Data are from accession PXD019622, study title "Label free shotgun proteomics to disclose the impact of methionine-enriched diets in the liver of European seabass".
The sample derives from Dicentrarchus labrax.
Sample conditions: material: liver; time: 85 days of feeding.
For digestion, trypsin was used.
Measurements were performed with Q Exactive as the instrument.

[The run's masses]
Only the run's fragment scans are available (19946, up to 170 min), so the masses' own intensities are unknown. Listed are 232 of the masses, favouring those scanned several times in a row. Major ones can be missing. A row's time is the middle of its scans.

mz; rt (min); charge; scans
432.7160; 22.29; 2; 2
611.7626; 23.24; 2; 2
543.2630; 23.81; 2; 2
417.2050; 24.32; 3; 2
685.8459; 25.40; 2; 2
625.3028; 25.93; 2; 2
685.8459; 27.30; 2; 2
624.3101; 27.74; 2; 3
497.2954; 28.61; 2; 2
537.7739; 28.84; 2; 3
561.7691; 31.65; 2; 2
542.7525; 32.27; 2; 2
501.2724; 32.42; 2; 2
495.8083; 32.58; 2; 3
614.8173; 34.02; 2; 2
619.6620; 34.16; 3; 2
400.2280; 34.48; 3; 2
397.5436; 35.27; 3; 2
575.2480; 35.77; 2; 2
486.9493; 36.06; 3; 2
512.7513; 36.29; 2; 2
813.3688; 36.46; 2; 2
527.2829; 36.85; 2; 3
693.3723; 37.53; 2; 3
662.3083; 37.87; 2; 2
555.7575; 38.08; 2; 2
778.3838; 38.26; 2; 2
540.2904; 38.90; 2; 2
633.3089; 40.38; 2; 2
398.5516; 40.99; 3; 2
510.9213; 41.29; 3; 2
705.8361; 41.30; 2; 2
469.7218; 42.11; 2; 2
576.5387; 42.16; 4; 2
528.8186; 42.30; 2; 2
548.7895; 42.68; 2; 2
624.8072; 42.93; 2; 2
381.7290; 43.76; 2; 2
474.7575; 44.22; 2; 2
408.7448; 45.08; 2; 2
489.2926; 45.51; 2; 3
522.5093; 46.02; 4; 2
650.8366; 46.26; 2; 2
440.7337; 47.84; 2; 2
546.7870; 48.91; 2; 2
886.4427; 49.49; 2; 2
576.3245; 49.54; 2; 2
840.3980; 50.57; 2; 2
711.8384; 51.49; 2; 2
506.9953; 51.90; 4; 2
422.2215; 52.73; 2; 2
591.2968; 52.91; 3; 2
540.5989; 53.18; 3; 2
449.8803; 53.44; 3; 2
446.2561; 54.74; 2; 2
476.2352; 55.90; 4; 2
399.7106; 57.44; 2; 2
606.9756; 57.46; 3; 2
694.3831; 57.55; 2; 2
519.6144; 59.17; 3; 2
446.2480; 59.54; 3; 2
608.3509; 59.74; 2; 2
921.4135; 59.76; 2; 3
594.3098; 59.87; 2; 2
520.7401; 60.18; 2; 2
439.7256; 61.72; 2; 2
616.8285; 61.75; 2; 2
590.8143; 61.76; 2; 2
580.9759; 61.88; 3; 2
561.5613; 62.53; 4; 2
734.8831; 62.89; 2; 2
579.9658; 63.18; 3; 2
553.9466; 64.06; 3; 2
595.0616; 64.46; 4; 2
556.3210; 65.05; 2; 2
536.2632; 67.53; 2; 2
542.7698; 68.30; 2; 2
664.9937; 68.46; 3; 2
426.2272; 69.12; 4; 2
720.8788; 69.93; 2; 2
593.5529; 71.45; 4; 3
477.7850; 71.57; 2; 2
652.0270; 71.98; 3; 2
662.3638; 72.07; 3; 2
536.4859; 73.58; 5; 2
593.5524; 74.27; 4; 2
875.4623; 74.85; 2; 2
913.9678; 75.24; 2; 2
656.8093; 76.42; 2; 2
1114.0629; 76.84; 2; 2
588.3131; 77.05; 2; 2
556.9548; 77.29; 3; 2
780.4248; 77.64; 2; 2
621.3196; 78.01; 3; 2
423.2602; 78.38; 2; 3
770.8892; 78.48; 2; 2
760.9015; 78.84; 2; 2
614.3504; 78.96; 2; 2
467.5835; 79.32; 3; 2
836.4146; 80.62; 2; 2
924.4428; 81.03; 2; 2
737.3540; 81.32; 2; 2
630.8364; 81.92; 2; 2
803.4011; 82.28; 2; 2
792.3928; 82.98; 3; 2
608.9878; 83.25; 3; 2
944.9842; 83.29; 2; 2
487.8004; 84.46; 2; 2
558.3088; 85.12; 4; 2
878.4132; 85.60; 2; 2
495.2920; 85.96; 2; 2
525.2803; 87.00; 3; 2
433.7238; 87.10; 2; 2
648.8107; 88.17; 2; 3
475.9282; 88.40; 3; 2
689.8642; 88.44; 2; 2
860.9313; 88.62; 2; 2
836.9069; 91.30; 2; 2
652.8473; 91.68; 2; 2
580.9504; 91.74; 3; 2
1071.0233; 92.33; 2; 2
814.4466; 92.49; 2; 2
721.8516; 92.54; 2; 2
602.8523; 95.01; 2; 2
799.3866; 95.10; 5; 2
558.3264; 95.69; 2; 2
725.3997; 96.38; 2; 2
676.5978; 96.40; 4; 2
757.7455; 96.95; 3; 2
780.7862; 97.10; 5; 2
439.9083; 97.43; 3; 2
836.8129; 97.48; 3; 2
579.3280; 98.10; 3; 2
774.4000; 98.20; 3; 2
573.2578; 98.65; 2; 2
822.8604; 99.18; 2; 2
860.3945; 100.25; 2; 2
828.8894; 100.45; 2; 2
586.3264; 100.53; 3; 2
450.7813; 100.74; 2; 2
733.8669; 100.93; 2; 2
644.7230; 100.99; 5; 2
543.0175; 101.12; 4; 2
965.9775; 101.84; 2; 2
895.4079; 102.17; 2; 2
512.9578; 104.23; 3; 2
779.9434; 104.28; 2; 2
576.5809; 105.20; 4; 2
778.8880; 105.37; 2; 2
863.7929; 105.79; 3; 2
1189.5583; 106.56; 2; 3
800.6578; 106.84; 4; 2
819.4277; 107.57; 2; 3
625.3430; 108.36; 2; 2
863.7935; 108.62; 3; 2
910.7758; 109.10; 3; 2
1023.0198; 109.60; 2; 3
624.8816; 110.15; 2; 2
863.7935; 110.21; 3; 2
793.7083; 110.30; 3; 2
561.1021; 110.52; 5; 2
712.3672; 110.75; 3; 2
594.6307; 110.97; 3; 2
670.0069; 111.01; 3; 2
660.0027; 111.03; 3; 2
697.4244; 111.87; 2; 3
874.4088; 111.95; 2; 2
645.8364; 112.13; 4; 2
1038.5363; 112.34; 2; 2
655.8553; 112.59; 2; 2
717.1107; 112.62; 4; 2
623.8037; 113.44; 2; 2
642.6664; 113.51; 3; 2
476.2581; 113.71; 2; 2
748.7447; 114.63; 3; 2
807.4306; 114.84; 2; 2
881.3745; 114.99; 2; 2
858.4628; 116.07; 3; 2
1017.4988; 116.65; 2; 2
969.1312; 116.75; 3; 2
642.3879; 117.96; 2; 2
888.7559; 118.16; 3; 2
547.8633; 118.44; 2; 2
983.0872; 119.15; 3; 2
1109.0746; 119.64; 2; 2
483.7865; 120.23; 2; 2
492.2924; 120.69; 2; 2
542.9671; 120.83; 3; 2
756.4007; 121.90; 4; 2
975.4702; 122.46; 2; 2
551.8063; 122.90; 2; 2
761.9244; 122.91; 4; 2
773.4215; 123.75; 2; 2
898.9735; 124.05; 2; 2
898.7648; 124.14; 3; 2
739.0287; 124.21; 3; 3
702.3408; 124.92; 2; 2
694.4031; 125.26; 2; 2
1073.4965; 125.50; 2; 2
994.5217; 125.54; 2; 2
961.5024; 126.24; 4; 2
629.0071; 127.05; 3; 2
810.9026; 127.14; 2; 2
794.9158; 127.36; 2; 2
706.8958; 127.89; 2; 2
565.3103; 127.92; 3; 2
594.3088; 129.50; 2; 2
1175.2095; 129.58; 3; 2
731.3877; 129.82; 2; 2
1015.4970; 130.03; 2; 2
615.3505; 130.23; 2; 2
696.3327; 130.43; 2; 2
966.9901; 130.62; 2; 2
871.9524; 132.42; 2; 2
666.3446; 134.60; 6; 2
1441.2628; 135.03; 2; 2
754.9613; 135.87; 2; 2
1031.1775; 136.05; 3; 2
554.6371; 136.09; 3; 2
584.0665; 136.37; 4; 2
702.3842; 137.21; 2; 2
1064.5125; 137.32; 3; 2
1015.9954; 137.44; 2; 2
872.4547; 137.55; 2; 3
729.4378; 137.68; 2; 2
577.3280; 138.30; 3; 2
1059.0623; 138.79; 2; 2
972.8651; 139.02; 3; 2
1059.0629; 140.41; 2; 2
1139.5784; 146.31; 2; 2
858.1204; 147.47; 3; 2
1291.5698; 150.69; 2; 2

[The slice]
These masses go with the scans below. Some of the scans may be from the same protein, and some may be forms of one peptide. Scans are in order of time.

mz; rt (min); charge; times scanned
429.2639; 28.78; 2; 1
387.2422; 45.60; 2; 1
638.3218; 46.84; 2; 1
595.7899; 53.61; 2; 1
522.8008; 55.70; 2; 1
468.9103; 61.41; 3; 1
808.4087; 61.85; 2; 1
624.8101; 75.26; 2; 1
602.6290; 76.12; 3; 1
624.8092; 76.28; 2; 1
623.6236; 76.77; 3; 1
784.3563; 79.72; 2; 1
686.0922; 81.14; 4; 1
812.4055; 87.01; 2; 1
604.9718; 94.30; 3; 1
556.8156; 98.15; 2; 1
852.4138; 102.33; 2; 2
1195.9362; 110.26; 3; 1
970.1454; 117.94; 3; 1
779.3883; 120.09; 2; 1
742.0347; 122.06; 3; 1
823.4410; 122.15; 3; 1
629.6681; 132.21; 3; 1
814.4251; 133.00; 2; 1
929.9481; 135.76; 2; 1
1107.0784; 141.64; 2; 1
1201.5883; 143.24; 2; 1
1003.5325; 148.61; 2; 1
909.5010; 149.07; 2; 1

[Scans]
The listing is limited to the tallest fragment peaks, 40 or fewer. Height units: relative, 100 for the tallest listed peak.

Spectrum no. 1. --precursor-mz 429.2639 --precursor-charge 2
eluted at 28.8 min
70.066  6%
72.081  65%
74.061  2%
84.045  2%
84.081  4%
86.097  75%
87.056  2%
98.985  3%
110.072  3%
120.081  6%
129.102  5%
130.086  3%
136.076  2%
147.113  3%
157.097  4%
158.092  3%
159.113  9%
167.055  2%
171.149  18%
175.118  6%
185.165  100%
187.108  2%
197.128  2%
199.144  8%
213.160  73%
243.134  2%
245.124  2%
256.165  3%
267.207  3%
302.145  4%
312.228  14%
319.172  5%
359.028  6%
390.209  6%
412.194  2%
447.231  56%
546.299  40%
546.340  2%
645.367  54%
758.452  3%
Interpretation: VIVVGAGSR
Certainty: 99%
From: Uncharacterized protein (zgc:154075, A0A8P4G6Q0)
Fragment assignments: imm(V) 72.081 | imm(L/I) 86.097 | VG-CO internal 129.102 | VG internal 157.097 | y1-NH3 158.092 | VV-CO internal 171.149 | y1 175.118 | a2 185.165 | VV internal 199.144 | b2 213.160 | y2-NH3 245.124 | VVG internal 256.165 | y3-NH3 302.145 | b3 312.228 | y3 319.172 | y4 390.209 | y5 447.231 | y6 546.299 | y7 645.367 | y8 758.452

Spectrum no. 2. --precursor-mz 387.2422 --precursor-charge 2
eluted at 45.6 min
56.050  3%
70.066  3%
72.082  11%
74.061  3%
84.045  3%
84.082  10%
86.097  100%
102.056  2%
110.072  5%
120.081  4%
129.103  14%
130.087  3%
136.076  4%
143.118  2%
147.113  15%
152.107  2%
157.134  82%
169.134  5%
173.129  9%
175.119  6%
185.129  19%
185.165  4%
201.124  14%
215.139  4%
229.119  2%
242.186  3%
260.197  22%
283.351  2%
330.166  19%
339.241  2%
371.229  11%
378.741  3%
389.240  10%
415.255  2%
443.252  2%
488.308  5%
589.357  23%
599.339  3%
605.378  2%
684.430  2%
Interpretation: ALTVELK
Certainty: 98%
From: SEC24 homolog D, COPII coat complex component (sec24d, A0A8C4I6M0)
Fragment assignments: imm(V) 72.082 | imm(T) 74.061 | imm(E-H2O) 84.045 | imm(K-NH3) 84.082 | imm(L/I) 86.097 | imm(E) 102.056 | y1-H2O 129.103 | y1-NH3 130.087 | y1 147.113 | a2 157.134 | TV-CO internal 173.129 | b2 185.129 | TV internal 201.124 | LT internal 215.139 | VE internal 229.119 | y2-H2O 242.186 | y2 260.197 | TVE internal 330.166 | y3-H2O 371.229 | y3 389.240 | LTVE internal 443.252 | y4 488.308 | y5 589.357 | y6-H2O 684.430

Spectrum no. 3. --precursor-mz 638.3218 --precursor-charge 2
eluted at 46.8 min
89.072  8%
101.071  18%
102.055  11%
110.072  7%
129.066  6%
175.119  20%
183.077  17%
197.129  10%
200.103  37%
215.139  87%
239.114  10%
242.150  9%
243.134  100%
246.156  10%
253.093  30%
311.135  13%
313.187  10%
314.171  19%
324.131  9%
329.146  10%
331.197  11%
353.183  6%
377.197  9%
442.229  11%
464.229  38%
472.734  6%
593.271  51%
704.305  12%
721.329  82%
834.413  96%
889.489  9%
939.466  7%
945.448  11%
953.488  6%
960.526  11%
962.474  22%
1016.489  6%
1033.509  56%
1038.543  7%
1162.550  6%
Interpretation: LEAQLQESMAR
Certainty: 99%
From: Myosin-10 (LOC127356306, A0A8C4I0B1)
Fragment assignments: imm(Q) 101.071 | imm(E) 102.055 | y1 175.119 | AQ internal 200.103 | a2 215.139 | QL internal 242.150 | b2 243.134 | y2 246.156 | EAQ-H2O internal 311.135 | AQL internal 313.187 | b3 314.171 | EAQ internal 329.146 | y3 377.197 | b4 442.229 | y4 464.229 | y8-H2O++ 472.734 | y5 593.271 | y6-NH3 704.305 | y6 721.329 | y7 834.413 | y8-NH3 945.448 | y8 962.474 | y9-NH3 1016.489 | y9 1033.509 | y10 1162.550

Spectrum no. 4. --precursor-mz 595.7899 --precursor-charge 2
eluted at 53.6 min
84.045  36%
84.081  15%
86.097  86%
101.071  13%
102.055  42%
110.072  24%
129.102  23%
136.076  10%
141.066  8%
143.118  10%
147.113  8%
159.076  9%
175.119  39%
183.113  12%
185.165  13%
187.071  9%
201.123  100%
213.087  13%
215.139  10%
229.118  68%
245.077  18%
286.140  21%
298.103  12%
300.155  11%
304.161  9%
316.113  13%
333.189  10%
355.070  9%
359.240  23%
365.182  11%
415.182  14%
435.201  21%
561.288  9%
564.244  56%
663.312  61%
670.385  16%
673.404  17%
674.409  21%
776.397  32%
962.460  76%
Interpretation: VEGELVEMER
Certainty: 99%
From: Myosin-10 (LOC127356306, A0A8C4I0B1)
Fragment assignments: imm(E-H2O) 84.045 | imm(L/I) 86.097 | imm(E) 102.055 | EG-CO internal 159.076 | y1 175.119 | EG internal 187.071 | a2 201.123 | b2 229.118 | b3 286.140 | EGE-H2O internal 298.103 | GEL internal 300.155 | y2 304.161 | EGE internal 316.113 | b4 415.182 | y3 435.201 | y4 564.244 | y5 663.312 | y6 776.397 | y8 962.460

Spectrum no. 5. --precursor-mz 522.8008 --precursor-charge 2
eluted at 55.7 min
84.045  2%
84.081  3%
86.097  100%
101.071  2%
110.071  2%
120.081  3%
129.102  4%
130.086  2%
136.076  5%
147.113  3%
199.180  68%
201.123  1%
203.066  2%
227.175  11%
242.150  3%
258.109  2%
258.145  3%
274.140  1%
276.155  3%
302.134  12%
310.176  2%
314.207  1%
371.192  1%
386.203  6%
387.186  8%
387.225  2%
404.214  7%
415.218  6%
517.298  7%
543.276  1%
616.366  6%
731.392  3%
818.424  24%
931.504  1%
Interpretation: LISDVIQEK
Certainty: 99%
From: Glycerol-3-phosphate dehydrogenase [NAD(+)] (LOC127376786, A0A8C4IJD5)
Fragment assignments: imm(E-H2O) 84.045 | imm(K-NH3) 84.081 | imm(L/I) 86.097 | imm(Q) 101.071 | y1-H2O 129.102 | y1-NH3 130.086 | y1 147.113 | a2 199.180 | IS internal 201.123 | SD internal 203.066 | b2 227.175 | IQ internal 242.150 | QE internal 258.109 | y2-H2O 258.145 | y2 276.155 | SDV internal 302.134 | b3 314.207 | IQE internal 371.192 | y3-H2O 386.203 | y3-NH3 387.186 | y3 404.214 | ISDV internal 415.218 | y4 517.298 | y5 616.366 | y6 731.392 | y7 818.424 | y8 931.504

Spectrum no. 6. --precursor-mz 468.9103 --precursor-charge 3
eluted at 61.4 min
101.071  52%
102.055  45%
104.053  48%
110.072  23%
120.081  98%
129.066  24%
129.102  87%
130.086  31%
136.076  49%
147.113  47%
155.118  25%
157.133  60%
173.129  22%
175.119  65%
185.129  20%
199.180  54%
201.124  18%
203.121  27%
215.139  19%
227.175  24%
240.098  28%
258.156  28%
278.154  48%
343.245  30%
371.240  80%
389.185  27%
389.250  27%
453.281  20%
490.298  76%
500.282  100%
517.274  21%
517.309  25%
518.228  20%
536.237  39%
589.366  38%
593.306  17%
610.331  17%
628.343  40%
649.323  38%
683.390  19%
Interpretation: RTLEQQLEEMK
Certainty: 99%
From: Myosin-10 (LOC127356306, A0A8C4I0B1)
Fragment assignments: imm(Q) 101.071 | imm(E) 102.055 | imm(M) 104.053 | y1-H2O 129.102 | y1-NH3 130.086 | y1 147.113 | b2 258.156 | y2 278.154 | a3 343.245 | b3 371.240 | y3-H2O 389.185 | b4 500.282 | y4-H2O 518.228 | y4 536.237 | b5-H2O 610.331 | b5 628.343 | y5 649.323

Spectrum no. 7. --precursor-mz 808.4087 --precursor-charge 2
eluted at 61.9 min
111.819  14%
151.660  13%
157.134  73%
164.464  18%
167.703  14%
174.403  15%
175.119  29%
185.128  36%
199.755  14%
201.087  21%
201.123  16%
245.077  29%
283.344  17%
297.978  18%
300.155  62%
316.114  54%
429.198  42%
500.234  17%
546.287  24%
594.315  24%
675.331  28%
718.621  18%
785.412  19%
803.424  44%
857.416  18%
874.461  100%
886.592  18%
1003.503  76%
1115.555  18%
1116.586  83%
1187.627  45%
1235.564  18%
Interpretation: ALDEALEAKEELER
Certainty: 99%
From: Myosin-10 (LOC127356306, A0A8C4I0B1)
Fragment assignments: a2 157.134 | y1 175.119 | b2 185.128 | EA internal 201.087 | DE internal 245.077 | b3 300.155 | DEA internal 316.114 | b4 429.198 | b5 500.234 | y4 546.287 | y10++ 594.315 | y5 675.331 | y6-H2O 785.412 | y6 803.424 | y7 874.461 | y8 1003.503 | y9 1116.586 | y10 1187.627

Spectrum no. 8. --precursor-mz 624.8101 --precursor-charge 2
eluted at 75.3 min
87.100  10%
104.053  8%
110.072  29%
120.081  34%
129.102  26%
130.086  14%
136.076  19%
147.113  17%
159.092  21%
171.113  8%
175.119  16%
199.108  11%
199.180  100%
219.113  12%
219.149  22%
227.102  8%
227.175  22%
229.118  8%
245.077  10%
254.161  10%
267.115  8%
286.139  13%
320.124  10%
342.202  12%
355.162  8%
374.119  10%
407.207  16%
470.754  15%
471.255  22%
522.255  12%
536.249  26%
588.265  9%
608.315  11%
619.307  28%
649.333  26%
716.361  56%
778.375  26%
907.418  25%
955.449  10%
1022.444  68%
Interpretation: LLDEEIEMTR
Certainty: 99%
From: Mitochondrial-processing peptidase subunit alpha (A0A8P4GHV4)
Fragment assignments: imm(M) 104.053 | y1 175.119 | a2 199.180 | b2 227.175 | LD internal 229.118 | DE internal 245.077 | b3 342.202 | DEE internal 374.119 | y3 407.207 | y4 536.249 | y5 649.333 | y6 778.375 | y7 907.418 | b8-H2O 955.449 | y8 1022.444

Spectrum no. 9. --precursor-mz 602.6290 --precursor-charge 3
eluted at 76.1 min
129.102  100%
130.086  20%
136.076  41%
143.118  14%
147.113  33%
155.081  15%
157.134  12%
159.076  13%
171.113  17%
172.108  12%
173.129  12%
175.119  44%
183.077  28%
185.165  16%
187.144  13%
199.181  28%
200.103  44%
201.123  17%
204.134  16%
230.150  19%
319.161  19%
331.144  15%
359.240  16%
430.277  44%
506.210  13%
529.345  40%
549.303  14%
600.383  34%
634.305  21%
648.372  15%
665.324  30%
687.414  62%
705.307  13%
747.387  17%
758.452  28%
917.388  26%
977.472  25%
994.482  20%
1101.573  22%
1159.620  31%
Interpretation: AQMMKDPDMASAVAAIR
Certainty: 99%
From: Translation initiation factor eIF2B subunit alpha (A0A8C4F267)
Fragment assignments: AV-CO internal 143.118 | AS internal 159.076 | AV internal 171.113 | a2 172.108 | y1 175.119 | b2-NH3 183.077 | b2 200.103 | b3 331.144 | y3 359.240 | y4 430.277 | MMKD internal 506.210 | y5 529.345 | y6 600.383 | y7 687.414 | b6 705.307 | y8 758.452 | b8 917.388 | y11 1101.573

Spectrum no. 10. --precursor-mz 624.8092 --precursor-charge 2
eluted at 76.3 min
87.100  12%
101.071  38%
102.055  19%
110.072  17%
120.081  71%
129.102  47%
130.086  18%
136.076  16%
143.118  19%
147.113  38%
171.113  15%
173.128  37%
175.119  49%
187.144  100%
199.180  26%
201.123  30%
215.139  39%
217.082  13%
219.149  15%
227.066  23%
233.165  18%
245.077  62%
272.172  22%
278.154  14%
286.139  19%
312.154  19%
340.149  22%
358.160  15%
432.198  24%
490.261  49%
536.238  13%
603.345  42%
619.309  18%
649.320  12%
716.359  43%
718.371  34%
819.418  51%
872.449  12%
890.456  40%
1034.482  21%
Relative to scan 6, the neutral mass is about 156.11 Da lighter. Recurring here: that scan's y1, y2, y4 and y5. Moved by the same mass: that scan's b3 to 215.139 (b2 here).
Interpretation: TLEQQLEEMK
Certainty: 90%
From: Myosin-10 (LOC127356306, A0A8C4I0B1)
Fragment assignments: imm(Q) 101.071 | imm(E) 102.055 | y1-H2O 129.102 | y1-NH3 130.086 | y1 147.113 | a2 187.144 | b2 215.139 | y2 278.154 | y4 536.238 | y5 649.320 | y8 1034.482
Looks chimeric with: EDIATDISLDR, charge 2, m/z 624.31; its peaks: y1 175.119 | b2 245.077 | b3 358.160 | y4 490.261 | y5 603.345 | y6 718.371 | y7 819.418 | y8 890.456

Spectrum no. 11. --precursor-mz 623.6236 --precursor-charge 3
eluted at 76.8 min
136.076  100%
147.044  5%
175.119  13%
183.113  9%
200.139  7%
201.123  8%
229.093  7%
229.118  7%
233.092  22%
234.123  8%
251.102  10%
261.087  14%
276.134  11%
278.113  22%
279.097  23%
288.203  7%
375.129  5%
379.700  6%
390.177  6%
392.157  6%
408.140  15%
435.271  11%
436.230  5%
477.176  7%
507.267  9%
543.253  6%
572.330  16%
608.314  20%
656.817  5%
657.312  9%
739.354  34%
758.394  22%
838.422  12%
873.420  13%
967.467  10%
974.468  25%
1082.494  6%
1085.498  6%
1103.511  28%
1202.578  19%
Interpretation: YNNFQVETDGEHFLR
Certainty: 99%
From: SEC24 homolog D, COPII coat complex component (sec24d, A0A8C4I6M0)
Fragment assignments: imm(Y) 136.076 | y1 175.119 | VE-CO internal 201.123 | NN internal 229.093 | VE internal 229.118 | b2-NH3 261.087 | FQ internal 276.134 | b2 278.113 | y2 288.203 | b3-NH3 375.129 | y6++ 379.700 | NFQ internal 390.177 | b3 392.157 | y3 435.271 | y9-H2O++ 543.253 | y4 572.330 | y11-H2O++ 656.817 | y11-NH3++ 657.312 | y12++ 739.354 | y6 758.394 | y7 873.420 | y8 974.468 | y9-H2O 1085.498 | y9 1103.511 | y10 1202.578
Looks chimeric with: YDEVMTAFGGR, charge 2, m/z 623.28; its peaks: b2 279.097 | b3 408.140 | y4 436.230 | y5 507.267 | y6 608.314 | y8 838.422 | y9 967.467 | y10 1082.494

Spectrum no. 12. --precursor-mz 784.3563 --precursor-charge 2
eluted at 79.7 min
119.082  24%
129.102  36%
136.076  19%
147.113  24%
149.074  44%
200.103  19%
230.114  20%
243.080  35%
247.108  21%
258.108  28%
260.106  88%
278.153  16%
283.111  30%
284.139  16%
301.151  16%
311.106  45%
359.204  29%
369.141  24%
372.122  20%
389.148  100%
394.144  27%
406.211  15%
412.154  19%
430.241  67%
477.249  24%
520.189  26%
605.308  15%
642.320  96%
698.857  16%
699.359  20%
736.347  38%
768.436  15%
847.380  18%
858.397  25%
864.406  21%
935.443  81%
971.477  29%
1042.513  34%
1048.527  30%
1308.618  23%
Interpretation: MQEMIAQMQAQMK
Certainty: 99%
From: Zgc:63587 (zgc:63587, A0A8P4GD40)
Fragment assignments: y1-H2O 129.102 | y1 147.113 | AQ internal 200.103 | QE-CO internal 230.114 | b2-NH3 243.080 | QE internal 258.108 | b2 260.106 | y2 278.153 | b3-NH3 372.122 | b3 389.148 | y3 406.211 | y4 477.249 | b4 520.189 | y5 605.308 | y6 736.347 | y7-NH3 847.380 | y7 864.406 | y8 935.443 | y9 1048.527 | y11 1308.618

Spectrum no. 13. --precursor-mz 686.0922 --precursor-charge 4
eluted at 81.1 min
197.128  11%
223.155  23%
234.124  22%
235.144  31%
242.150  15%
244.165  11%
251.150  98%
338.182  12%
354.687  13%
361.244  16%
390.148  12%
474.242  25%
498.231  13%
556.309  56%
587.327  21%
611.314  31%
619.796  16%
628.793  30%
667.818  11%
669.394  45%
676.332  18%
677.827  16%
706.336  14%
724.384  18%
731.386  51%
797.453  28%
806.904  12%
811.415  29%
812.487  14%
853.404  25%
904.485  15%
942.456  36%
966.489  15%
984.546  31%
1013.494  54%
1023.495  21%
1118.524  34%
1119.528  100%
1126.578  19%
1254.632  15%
Interpretation: KENALIQMSDGTQAQLAMSHLNGQR
Certainty: 90%
From: Polypyrimidine tract binding protein 1a (ptbp1a, A0A8C4GDF7)
Fragment assignments: SHL internal 338.182 | y4 474.242 | b5 556.309 | y5 587.327 | b6 669.394 | y6 724.384 | b7 797.453 | y7 811.415 | y8 942.456 | y9 1013.494 | y10 1126.578 | y11 1254.632

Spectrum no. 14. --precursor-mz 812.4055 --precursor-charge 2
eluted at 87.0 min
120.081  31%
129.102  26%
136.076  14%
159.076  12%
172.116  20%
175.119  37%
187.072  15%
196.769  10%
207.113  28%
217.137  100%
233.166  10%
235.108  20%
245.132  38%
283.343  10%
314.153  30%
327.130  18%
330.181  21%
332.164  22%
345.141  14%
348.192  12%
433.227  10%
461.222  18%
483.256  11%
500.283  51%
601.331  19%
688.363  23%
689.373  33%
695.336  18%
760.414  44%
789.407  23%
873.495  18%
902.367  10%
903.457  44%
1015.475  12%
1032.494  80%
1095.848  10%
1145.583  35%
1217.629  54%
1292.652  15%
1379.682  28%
Interpretation: MISFIENTSTPVER
Certainty: 99%
From: TBC1 domain family member 23 (tbc1d23, A0A8C4F0N7)
Fragment assignments: imm(F) 120.081 | y1 175.119 | SF-CO internal 207.113 | a2 217.137 | SF internal 235.108 | b2 245.132 | b3-H2O 314.153 | ENT-H2O internal 327.130 | ISF-H2O internal 330.181 | b3 332.164 | ENT internal 345.141 | ISF internal 348.192 | b4-H2O 461.222 | y4-NH3 483.256 | y4 500.283 | y5 601.331 | y6 688.363 | y7 789.407 | y8 903.457 | y9-NH3 1015.475 | y9 1032.494 | y10 1145.583 | y11 1292.652 | y12 1379.682

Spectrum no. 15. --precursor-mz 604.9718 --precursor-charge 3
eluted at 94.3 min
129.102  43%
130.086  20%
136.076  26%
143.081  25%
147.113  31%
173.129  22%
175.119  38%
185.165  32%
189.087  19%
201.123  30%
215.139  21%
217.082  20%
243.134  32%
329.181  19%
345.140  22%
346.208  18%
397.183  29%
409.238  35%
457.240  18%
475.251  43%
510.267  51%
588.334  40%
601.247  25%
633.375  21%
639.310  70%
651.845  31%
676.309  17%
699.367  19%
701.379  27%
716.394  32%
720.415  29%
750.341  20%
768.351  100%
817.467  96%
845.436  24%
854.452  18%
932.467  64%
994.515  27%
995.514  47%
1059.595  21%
Interpretation: HSTALEELSEQLEQAK
Certainty: 99%
From: Myosin-10 (LOC127356306, A0A8C4I0B1)
Fragment assignments: y1-H2O 129.102 | y1-NH3 130.086 | y1 147.113 | ST internal 189.087 | y2-NH3 201.123 | LE-CO internal 215.139 | SE internal 217.082 | LE internal 243.134 | y3-NH3 329.181 | SEQ internal 345.140 | y3 346.208 | b4 397.183 | y4-H2O 457.240 | y4 475.251 | b5 510.267 | y5 588.334 | b6 639.310 | y6-NH3 699.367 | y6 716.394 | b7-H2O 750.341 | b7 768.351 | y7 845.436 | y8 932.467

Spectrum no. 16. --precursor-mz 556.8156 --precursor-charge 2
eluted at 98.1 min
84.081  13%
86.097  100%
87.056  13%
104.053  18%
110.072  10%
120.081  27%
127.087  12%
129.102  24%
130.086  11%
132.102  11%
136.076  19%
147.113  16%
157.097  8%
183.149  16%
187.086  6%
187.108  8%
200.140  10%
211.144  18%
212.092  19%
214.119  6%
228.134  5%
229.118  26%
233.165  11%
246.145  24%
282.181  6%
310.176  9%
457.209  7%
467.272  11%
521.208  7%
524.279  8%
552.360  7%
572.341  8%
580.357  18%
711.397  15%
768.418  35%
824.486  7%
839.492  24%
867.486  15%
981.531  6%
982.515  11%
Interpretation: RPVNIMGVNI
Certainty: 99%
From: CDK5 regulatory subunit-associated protein 3 (CDK5RAP3, E6ZI22)
Fragment assignments: imm(L/I) 86.097 | imm(N) 87.056 | imm(M) 104.053 | GV-CO internal 129.102 | y1 132.102 | GV internal 157.097 | VN internal 214.119 | y2-H2O 228.134 | y2-NH3 229.118 | y2 246.145 | b4 467.272 | a5 552.360 | b5 580.357 | b6 711.397 | b7 768.418 | a8 839.492 | b8 867.486 | b9 981.531

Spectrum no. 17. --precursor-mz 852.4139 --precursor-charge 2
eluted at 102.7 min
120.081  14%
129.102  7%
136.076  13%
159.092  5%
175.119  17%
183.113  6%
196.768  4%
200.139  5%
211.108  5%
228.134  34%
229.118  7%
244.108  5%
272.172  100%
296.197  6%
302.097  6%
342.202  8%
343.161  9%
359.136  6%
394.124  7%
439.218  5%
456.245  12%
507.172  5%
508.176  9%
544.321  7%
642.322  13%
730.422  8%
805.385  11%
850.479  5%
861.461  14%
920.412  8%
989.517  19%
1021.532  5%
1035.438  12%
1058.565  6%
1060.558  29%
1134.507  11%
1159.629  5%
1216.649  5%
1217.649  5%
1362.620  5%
Interpretation: GWDEGVAQMSVGQLAR
Certainty: 99%
From: peptidylprolyl isomerase (LOC127365409, A0A8P4G2E0)
Fragment assignments: imm(W) 159.092 | y1 175.119 | GVA internal 228.134 | b2 244.108 | DEG internal 302.097 | b3 359.136 | y5 544.321 | y7 730.422 | y8 861.461 | y9 989.517 | y10 1060.558 | y11 1159.629 | y12 1216.649 | y12 M+1 1217.649

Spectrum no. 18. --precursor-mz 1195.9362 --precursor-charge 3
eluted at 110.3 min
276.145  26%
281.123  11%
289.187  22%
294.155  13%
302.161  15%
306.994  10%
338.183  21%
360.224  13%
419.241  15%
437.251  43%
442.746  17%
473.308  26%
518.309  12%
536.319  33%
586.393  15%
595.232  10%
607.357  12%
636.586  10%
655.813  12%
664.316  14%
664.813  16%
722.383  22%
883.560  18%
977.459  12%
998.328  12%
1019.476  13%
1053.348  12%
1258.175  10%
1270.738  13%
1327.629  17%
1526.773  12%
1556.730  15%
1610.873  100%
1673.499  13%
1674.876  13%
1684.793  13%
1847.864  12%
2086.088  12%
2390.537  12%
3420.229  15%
Interpretation: unassigned

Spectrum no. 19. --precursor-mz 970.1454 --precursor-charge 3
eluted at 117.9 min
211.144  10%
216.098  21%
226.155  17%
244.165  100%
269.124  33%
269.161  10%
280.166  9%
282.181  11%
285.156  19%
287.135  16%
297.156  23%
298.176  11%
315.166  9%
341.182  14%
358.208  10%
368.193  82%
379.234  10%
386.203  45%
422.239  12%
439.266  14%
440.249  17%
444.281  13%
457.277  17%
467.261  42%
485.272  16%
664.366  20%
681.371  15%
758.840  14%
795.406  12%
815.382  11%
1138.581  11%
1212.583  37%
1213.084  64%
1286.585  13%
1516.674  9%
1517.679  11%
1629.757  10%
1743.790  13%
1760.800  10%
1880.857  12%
Interpretation: VANTVPLSVFHC(cam)TTQDTELMGYSIPK
Certainty: 90%
From: Cytochrome P450 2F2-like (LOC127353444, A0A8P4G8B7)
Fragment assignments: PL internal 211.144 | NT internal 216.098 | y2-H2O 226.155 | y2 244.165 | ANT-H2O internal 269.124 | TVP-H2O internal 280.166 | b3 285.156 | ANT internal 287.135 | NTV-H2O internal 297.156 | TVP internal 298.176 | NTV internal 315.166 | a4 358.208 | b4-H2O 368.193 | b4 386.203 | y4 444.281 | a5 457.277 | b5-H2O 467.261 | b5 485.272 | y6 664.366 | PLSVFH internal 681.371 | y7 795.406 | y10 1138.581 | y21++ 1212.583 | y21++ M+1 1213.084 | y15 1743.790 | y16 1880.857

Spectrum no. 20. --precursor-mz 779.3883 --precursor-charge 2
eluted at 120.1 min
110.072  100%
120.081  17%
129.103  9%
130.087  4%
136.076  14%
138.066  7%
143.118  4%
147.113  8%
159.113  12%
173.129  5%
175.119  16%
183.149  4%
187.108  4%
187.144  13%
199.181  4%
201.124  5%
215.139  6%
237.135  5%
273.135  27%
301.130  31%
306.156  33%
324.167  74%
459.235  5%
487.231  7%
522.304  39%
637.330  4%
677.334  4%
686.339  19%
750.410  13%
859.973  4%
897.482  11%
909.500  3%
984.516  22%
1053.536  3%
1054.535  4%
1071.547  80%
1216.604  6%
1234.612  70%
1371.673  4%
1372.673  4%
Interpretation: SVHYSSFLDSLFR
Certainty: 99%
From: Eukaryotic translation initiation factor 3 subunit J (EIF3J, A0A8C4HWV0)
Fragment assignments: imm(H) 110.072 | imm(F) 120.081 | imm(Y) 136.076 | a2 159.113 | SL-CO internal 173.129 | y1 175.119 | b2 187.108 | SL internal 201.124 | VH internal 237.135 | HY-CO internal 273.135 | HY internal 301.130 | b3-H2O 306.156 | b3 324.167 | a4 459.235 | b4 487.231 | y4 522.304 | y5 637.330 | y11-H2O++ 677.334 | y11++ 686.339 | y6 750.410 | y7 897.482 | y8 984.516 | y9-H2O 1053.536 | y9-H2O M+1 1054.535 | y9 1071.547 | y10-H2O 1216.604 | y10 1234.612 | y11 1371.673 | y11 M+1 1372.673

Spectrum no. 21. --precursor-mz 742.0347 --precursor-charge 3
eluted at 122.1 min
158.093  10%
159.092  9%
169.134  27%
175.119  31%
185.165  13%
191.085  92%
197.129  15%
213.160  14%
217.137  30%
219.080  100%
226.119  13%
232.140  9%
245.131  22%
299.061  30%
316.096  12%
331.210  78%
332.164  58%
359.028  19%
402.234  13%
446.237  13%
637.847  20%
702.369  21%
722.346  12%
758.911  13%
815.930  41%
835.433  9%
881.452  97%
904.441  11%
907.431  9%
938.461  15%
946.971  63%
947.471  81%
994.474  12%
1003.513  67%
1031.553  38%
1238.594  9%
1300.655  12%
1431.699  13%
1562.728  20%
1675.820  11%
Interpretation: SMLMMNLESRPVIFEDVGR
Certainty: 99%
From: Mitochondrial-processing peptidase subunit alpha (A0A8P4GHV4)
Fragment assignments: y1-NH3 158.093 | PV-CO internal 169.134 | y1 175.119 | VI-CO internal 185.165 | a2 191.085 | PV internal 197.129 | VI internal 213.160 | ML-CO internal 217.137 | b2 219.080 | y2 232.140 | ML internal 245.131 | y3 331.210 | b3 332.164 | y4 446.237 | y11++ 637.847 | y12++ 702.369 | y6 722.346 | y13++ 758.911 | y14++ 815.930 | y7 835.433 | y15++ 881.452 | y16++ 946.971 | y16++ M+1 947.471 | y17++ 1003.513 | y9 1031.553

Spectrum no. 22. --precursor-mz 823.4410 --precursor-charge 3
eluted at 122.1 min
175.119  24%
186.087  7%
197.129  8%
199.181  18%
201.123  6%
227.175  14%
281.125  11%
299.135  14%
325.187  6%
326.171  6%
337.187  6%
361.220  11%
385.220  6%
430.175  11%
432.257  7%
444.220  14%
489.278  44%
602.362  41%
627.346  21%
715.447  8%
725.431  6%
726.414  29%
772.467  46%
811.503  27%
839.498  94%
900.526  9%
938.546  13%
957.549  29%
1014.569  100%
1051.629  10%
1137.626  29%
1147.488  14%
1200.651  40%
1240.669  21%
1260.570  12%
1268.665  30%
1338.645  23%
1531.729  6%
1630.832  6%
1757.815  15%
Interpretation: VRELEVLPSNMWGGQGLLGASVR
Certainty: 50%
Lower-ranked matches: VRELEVIPSNMWGGQGLLGASVR (50%)
Leucine and isoleucine cannot be told apart here.
From: PDZ GRASP-type domain-containing protein (LOC127369336, A0A8C4EF19)
Fragment assignments, assuming the first: y1 175.119 | GQ internal 186.087 | LL-CO internal 199.181 | LL internal 227.175 | PSN-H2O internal 281.125 | PSN internal 299.135 | y3 361.220 | b3 385.220 | PSNM internal 430.175 | y4 432.257 | y5 489.278 | y6 602.362 | b5 627.346 | y7 715.447 | b6 726.414 | y8 772.467 | a7 811.503 | b7 839.498 | y9 900.526 | y10 957.549 | y11 1014.569 | b10 1137.626 | y12 1200.651 | a11 1240.669 | b11 1268.665

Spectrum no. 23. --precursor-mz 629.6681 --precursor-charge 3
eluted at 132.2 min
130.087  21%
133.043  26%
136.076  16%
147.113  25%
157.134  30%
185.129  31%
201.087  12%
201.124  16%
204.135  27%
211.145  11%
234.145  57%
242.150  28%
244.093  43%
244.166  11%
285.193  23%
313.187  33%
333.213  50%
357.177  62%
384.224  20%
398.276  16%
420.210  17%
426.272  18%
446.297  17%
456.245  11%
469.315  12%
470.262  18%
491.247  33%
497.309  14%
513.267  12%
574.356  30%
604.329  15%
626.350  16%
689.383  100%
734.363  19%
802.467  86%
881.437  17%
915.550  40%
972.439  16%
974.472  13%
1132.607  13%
Interpretation: LAGALAEEGC(cam)LLDQIVSK
Certainty: 75%
Lower-ranked matches: anything else (25%)
Fragment assignments: y1-NH3 130.087 | imm(C(cam)) 133.043 | y1 147.113 | a2 157.134 | b2 185.129 | AE internal 201.087 | y2 234.145 | b3 242.150 | DQ internal 244.093 | a4 285.193 | b4 313.187 | y3 333.213 | LDQ internal 357.177 | a5 398.276 | b5 426.272 | y4 446.297 | DQIV internal 456.245 | a6 469.315 | LLDQ internal 470.262 | b6 497.309 | y5 574.356 | b7 626.350 | y6 689.383 | y7 802.467 | y8 915.550 | b10 972.439 | y10 1132.607

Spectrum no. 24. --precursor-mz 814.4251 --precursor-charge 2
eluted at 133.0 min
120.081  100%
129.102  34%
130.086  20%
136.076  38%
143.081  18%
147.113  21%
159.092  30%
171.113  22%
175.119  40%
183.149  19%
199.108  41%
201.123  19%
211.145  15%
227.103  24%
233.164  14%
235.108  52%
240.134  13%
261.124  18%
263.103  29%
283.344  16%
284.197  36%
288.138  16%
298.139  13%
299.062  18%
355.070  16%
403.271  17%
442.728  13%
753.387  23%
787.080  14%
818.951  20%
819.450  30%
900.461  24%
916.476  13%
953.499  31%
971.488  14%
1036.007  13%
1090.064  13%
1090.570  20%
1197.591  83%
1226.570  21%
Interpretation: LGLFPEAFSSIQYR
Certainty: 99%
From: Zinc finger, FYVE domain containing 1 (zfyve1, A0A8C4DJ43)
Fragment assignments: imm(F) 120.081 | imm(Y) 136.076 | b2 171.113 | y1 175.119 | b3 284.197 | PEA internal 298.139 | y6 753.387 | y7 900.461 | y8 971.488 | y10 1197.591

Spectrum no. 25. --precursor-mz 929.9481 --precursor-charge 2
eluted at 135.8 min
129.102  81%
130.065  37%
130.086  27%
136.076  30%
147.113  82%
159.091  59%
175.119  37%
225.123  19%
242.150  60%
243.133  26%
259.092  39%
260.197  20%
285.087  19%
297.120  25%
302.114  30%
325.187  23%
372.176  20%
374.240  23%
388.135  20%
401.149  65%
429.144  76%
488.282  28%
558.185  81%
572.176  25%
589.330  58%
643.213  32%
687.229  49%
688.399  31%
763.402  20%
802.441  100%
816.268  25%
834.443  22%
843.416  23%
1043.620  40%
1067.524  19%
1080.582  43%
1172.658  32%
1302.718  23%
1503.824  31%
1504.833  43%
Interpretation: not identified

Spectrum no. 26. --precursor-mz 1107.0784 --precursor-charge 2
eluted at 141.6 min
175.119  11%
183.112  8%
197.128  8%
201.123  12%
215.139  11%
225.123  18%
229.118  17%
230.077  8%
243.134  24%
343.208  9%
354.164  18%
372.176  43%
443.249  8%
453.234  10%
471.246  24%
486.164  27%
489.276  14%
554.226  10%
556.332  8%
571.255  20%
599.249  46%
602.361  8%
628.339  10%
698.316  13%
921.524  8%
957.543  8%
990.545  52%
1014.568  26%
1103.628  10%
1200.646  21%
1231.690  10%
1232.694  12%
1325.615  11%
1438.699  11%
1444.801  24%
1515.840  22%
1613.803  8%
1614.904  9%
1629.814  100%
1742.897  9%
Interpretation: ELEVLPSNMWGGQGLLGASVR
Certainty: 50%
Lower-ranked matches: ELEVIPSNMWGGQGLLGASVR (50%)
Leucine and isoleucine cannot be told apart here.
From: PDZ GRASP-type domain-containing protein (LOC127369336, A0A8C4EF19)
Fragment assignments, assuming the first: y1 175.119 | EV-CO internal 201.123 | a2 215.139 | b2-H2O 225.123 | EV internal 229.118 | b2 243.134 | y3-H2O 343.208 | b3-H2O 354.164 | b3 372.176 | a4 443.249 | b4-H2O 453.234 | b4 471.246 | y5 489.276 | y6 602.361 | y10 957.543 | y11 1014.568 | y12 1200.646 | y16 1629.814 | y17 1742.897

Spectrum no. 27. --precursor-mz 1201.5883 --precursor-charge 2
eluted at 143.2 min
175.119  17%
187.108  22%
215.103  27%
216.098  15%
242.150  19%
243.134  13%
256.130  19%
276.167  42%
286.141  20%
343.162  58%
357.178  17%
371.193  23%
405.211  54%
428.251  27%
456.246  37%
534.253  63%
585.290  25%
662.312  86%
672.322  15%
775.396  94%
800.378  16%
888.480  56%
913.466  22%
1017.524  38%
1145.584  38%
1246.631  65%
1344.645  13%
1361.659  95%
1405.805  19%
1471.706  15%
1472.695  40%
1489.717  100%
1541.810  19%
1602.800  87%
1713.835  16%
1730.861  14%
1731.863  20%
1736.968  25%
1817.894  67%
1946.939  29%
Interpretation: DVAGLESQLQDTQELLQEETR
Certainty: 99%
From: Myosin-10 (LOC127356306, A0A8C4I0B1)
Fragment assignments: y1 175.119 | a2 187.108 | b2 215.103 | SQ internal 216.098 | QL internal 242.150 | LE internal 243.134 | y2 276.167 | b3 286.141 | b4 343.162 | LQD internal 357.178 | QEL internal 371.193 | y3 405.211 | a5 428.251 | b5 456.246 | y4 534.253 | b6 585.290 | y5 662.312 | b7 672.322 | y6 775.396 | b8 800.378 | y7 888.480 | b9 913.466 | y8 1017.524 | y9 1145.584 | y10 1246.631 | y11 1361.659 | y12-H2O 1471.706 | y12-NH3 1472.695 | y12 1489.717 | y13 1602.800 | y14-NH3 1713.835 | y14 1730.861 | y14 M+1 1731.863 | y15 1817.894 | y16 1946.939

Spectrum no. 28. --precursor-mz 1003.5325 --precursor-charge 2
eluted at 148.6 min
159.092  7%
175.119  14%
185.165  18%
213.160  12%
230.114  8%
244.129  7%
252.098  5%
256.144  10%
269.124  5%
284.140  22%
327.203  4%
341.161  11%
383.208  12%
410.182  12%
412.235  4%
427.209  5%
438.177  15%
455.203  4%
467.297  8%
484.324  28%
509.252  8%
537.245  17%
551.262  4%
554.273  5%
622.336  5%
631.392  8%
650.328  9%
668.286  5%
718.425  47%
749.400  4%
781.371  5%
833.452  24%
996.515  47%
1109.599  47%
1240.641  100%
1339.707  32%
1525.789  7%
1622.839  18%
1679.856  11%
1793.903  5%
Interpretation: LVNGPWVMLYDSFPLVR
Certainty: 99%
From: Cytochrome P450 2F2-like (LOC127353444, A0A8P4G8B7)
Fragment assignments: imm(W) 159.092 | y1 175.119 | a2 185.165 | b2 213.160 | PW-CO internal 256.144 | NGP internal 269.124 | PW internal 284.140 | b3 327.203 | GPW internal 341.161 | PWV internal 383.208 | NGPW internal 455.203 | y4-NH3 467.297 | y4 484.324 | y5 631.392 | b6-NH3 650.328 | y6 718.425 | b7-NH3 749.400 | y7 833.452 | y8 996.515 | y9 1109.599 | y10 1240.641 | y11 1339.707 | y12 1525.789 | y13 1622.839 | y14 1679.856 | y15 1793.903

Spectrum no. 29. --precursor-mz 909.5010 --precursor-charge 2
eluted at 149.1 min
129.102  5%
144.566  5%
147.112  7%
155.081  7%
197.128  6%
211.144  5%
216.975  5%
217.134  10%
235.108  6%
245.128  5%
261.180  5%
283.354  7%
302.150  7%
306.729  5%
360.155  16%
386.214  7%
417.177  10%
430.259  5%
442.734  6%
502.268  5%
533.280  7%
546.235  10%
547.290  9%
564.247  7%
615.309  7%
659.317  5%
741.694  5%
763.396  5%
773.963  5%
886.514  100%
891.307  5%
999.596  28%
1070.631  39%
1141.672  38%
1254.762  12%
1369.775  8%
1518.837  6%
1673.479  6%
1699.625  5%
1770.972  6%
Interpretation: FGPFDLAAIPIGAYLPR
Certainty: 90%
From: N-acyl-phosphatidylethanolamine-hydrolyzing phospholipase D (A0A8C4HDH4)
Fragment assignments: GP internal 155.081 | IP internal 211.144 | PF-CO internal 217.134 | AY internal 235.108 | PF internal 245.128 | b3 302.150 | PFD internal 360.155 | GPFD internal 417.177 | PIGAY internal 502.268 | b5-H2O 546.235 | b5 564.247 | PFDLAA internal 615.309 | b6-H2O 659.317 | y8 886.514 | y9 999.596 | y10 1070.631 | y11 1141.672 | y12 1254.762 | y13 1369.775

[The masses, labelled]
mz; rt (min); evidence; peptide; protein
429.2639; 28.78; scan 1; VIVVGAGSR; Uncharacterized protein (A0A8P4G6Q0)
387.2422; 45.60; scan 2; ALTVELK; sec24d
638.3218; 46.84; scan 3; LEAQLQESMAR; Myosin-10 (A0A8C4I0B1)
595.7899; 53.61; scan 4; VEGELVEMER; Myosin-10 (A0A8C4I0B1)
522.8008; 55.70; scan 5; LISDVIQEK; Glycerol-3-phosphate dehydrogenase [NAD(+)] (A0A8C4IJD5)
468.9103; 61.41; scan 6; RTLEQQLEEMK; Myosin-10 (A0A8C4I0B1)
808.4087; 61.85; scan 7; ALDEALEAKEELER; Myosin-10 (A0A8C4I0B1)
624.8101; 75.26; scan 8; LLDEEIEMTR; Mitochondrial-processing peptidase subunit alpha (A0A8P4GHV4)
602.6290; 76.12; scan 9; AQMMKDPDMASAVAAIR; Translation initiation factor eIF2B subunit alpha (A0A8C4F267)
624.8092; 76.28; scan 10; TLEQQLEEMK; Myosin-10 (A0A8C4I0B1)
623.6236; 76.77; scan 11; YNNFQVETDGEHFLR; sec24d
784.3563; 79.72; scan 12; MQEMIAQMQAQMK; Zgc:63587 (A0A8P4GD40)
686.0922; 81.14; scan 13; KENALIQMSDGTQAQLAMSHLNGQR; ptbp1a
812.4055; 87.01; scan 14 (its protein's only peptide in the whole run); MISFIENTSTPVER; tbc1d23 (rests on one peptide)
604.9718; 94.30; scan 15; HSTALEELSEQLEQAK; Myosin-10 (A0A8C4I0B1)
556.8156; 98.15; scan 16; RPVNIMGVNI; CDK5RAP3
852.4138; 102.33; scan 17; GWDEGVAQMSVGQLAR; peptidylprolyl isomerase (A0A8P4G2E0)
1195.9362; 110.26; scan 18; unassigned; -
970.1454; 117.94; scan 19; VANTVPLSVFHC(cam)TTQDTELMGYSIPK; Cytochrome P450 2F2-like (A0A8P4G8B7)
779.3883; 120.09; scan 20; SVHYSSFLDSLFR; EIF3J
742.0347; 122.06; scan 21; SMLMMNLESRPVIFEDVGR; Mitochondrial-processing peptidase subunit alpha (A0A8P4GHV4)
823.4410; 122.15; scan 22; VRELEVLPSNMWGGQGLLGASVR (I or L uncertain); PDZ GRASP-type domain-containing protein (A0A8C4EF19)
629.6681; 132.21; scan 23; LAGALAEEGC(cam)LLDQIVSK (uncertain); -
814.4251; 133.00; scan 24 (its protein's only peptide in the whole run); LGLFPEAFSSIQYR; zfyve1 (rests on one peptide)
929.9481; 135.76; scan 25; unassigned; -
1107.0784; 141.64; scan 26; ELEVLPSNMWGGQGLLGASVR (I or L uncertain); PDZ GRASP-type domain-containing protein (A0A8C4EF19)
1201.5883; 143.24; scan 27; DVAGLESQLQDTQELLQEETR; Myosin-10 (A0A8C4I0B1)
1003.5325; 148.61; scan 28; LVNGPWVMLYDSFPLVR; Cytochrome P450 2F2-like (A0A8P4G8B7)
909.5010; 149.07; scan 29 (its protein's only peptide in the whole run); FGPFDLAAIPIGAYLPR; N-acyl-phosphatidylethanolamine-hydrolyzing phospholipase D (A0A8C4HDH4) (rests on one peptide)

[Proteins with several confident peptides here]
- Scans 2 and 11: 2 peptides of SEC24 homolog D, COPII coat complex component (sec24d, A0A8C4I6M0). These scans cover residues 693-707 and 758-764 of its 1064 residues.
- Scans 3, 4, 6, 7, 10, 15 and 27: 7 peptides of Myosin-10 (LOC127356306, A0A8C4I0B1). These scans cover residues 902-911, 1232-1247, 1288-1298, 1340-1360, 1522-1535 and 1566-1576 of its 2011 residues.
- Scans 8 and 21: 2 peptides of Mitochondrial-processing peptidase subunit alpha (A0A8P4GHV4). These scans cover residues 188-197 and 445-463 of its 537 residues.
- Scans 19 and 28: 2 peptides of Cytochrome P450 2F2-like (LOC127353444, A0A8P4G8B7). These scans cover residues 206-222 and 355-380 of its 489 residues.
- Scans 22 and 26: 2 peptides of PDZ GRASP-type domain-containing protein (LOC127369336, A0A8C4EF19). These scans cover residues 80-102 of its 405 residues.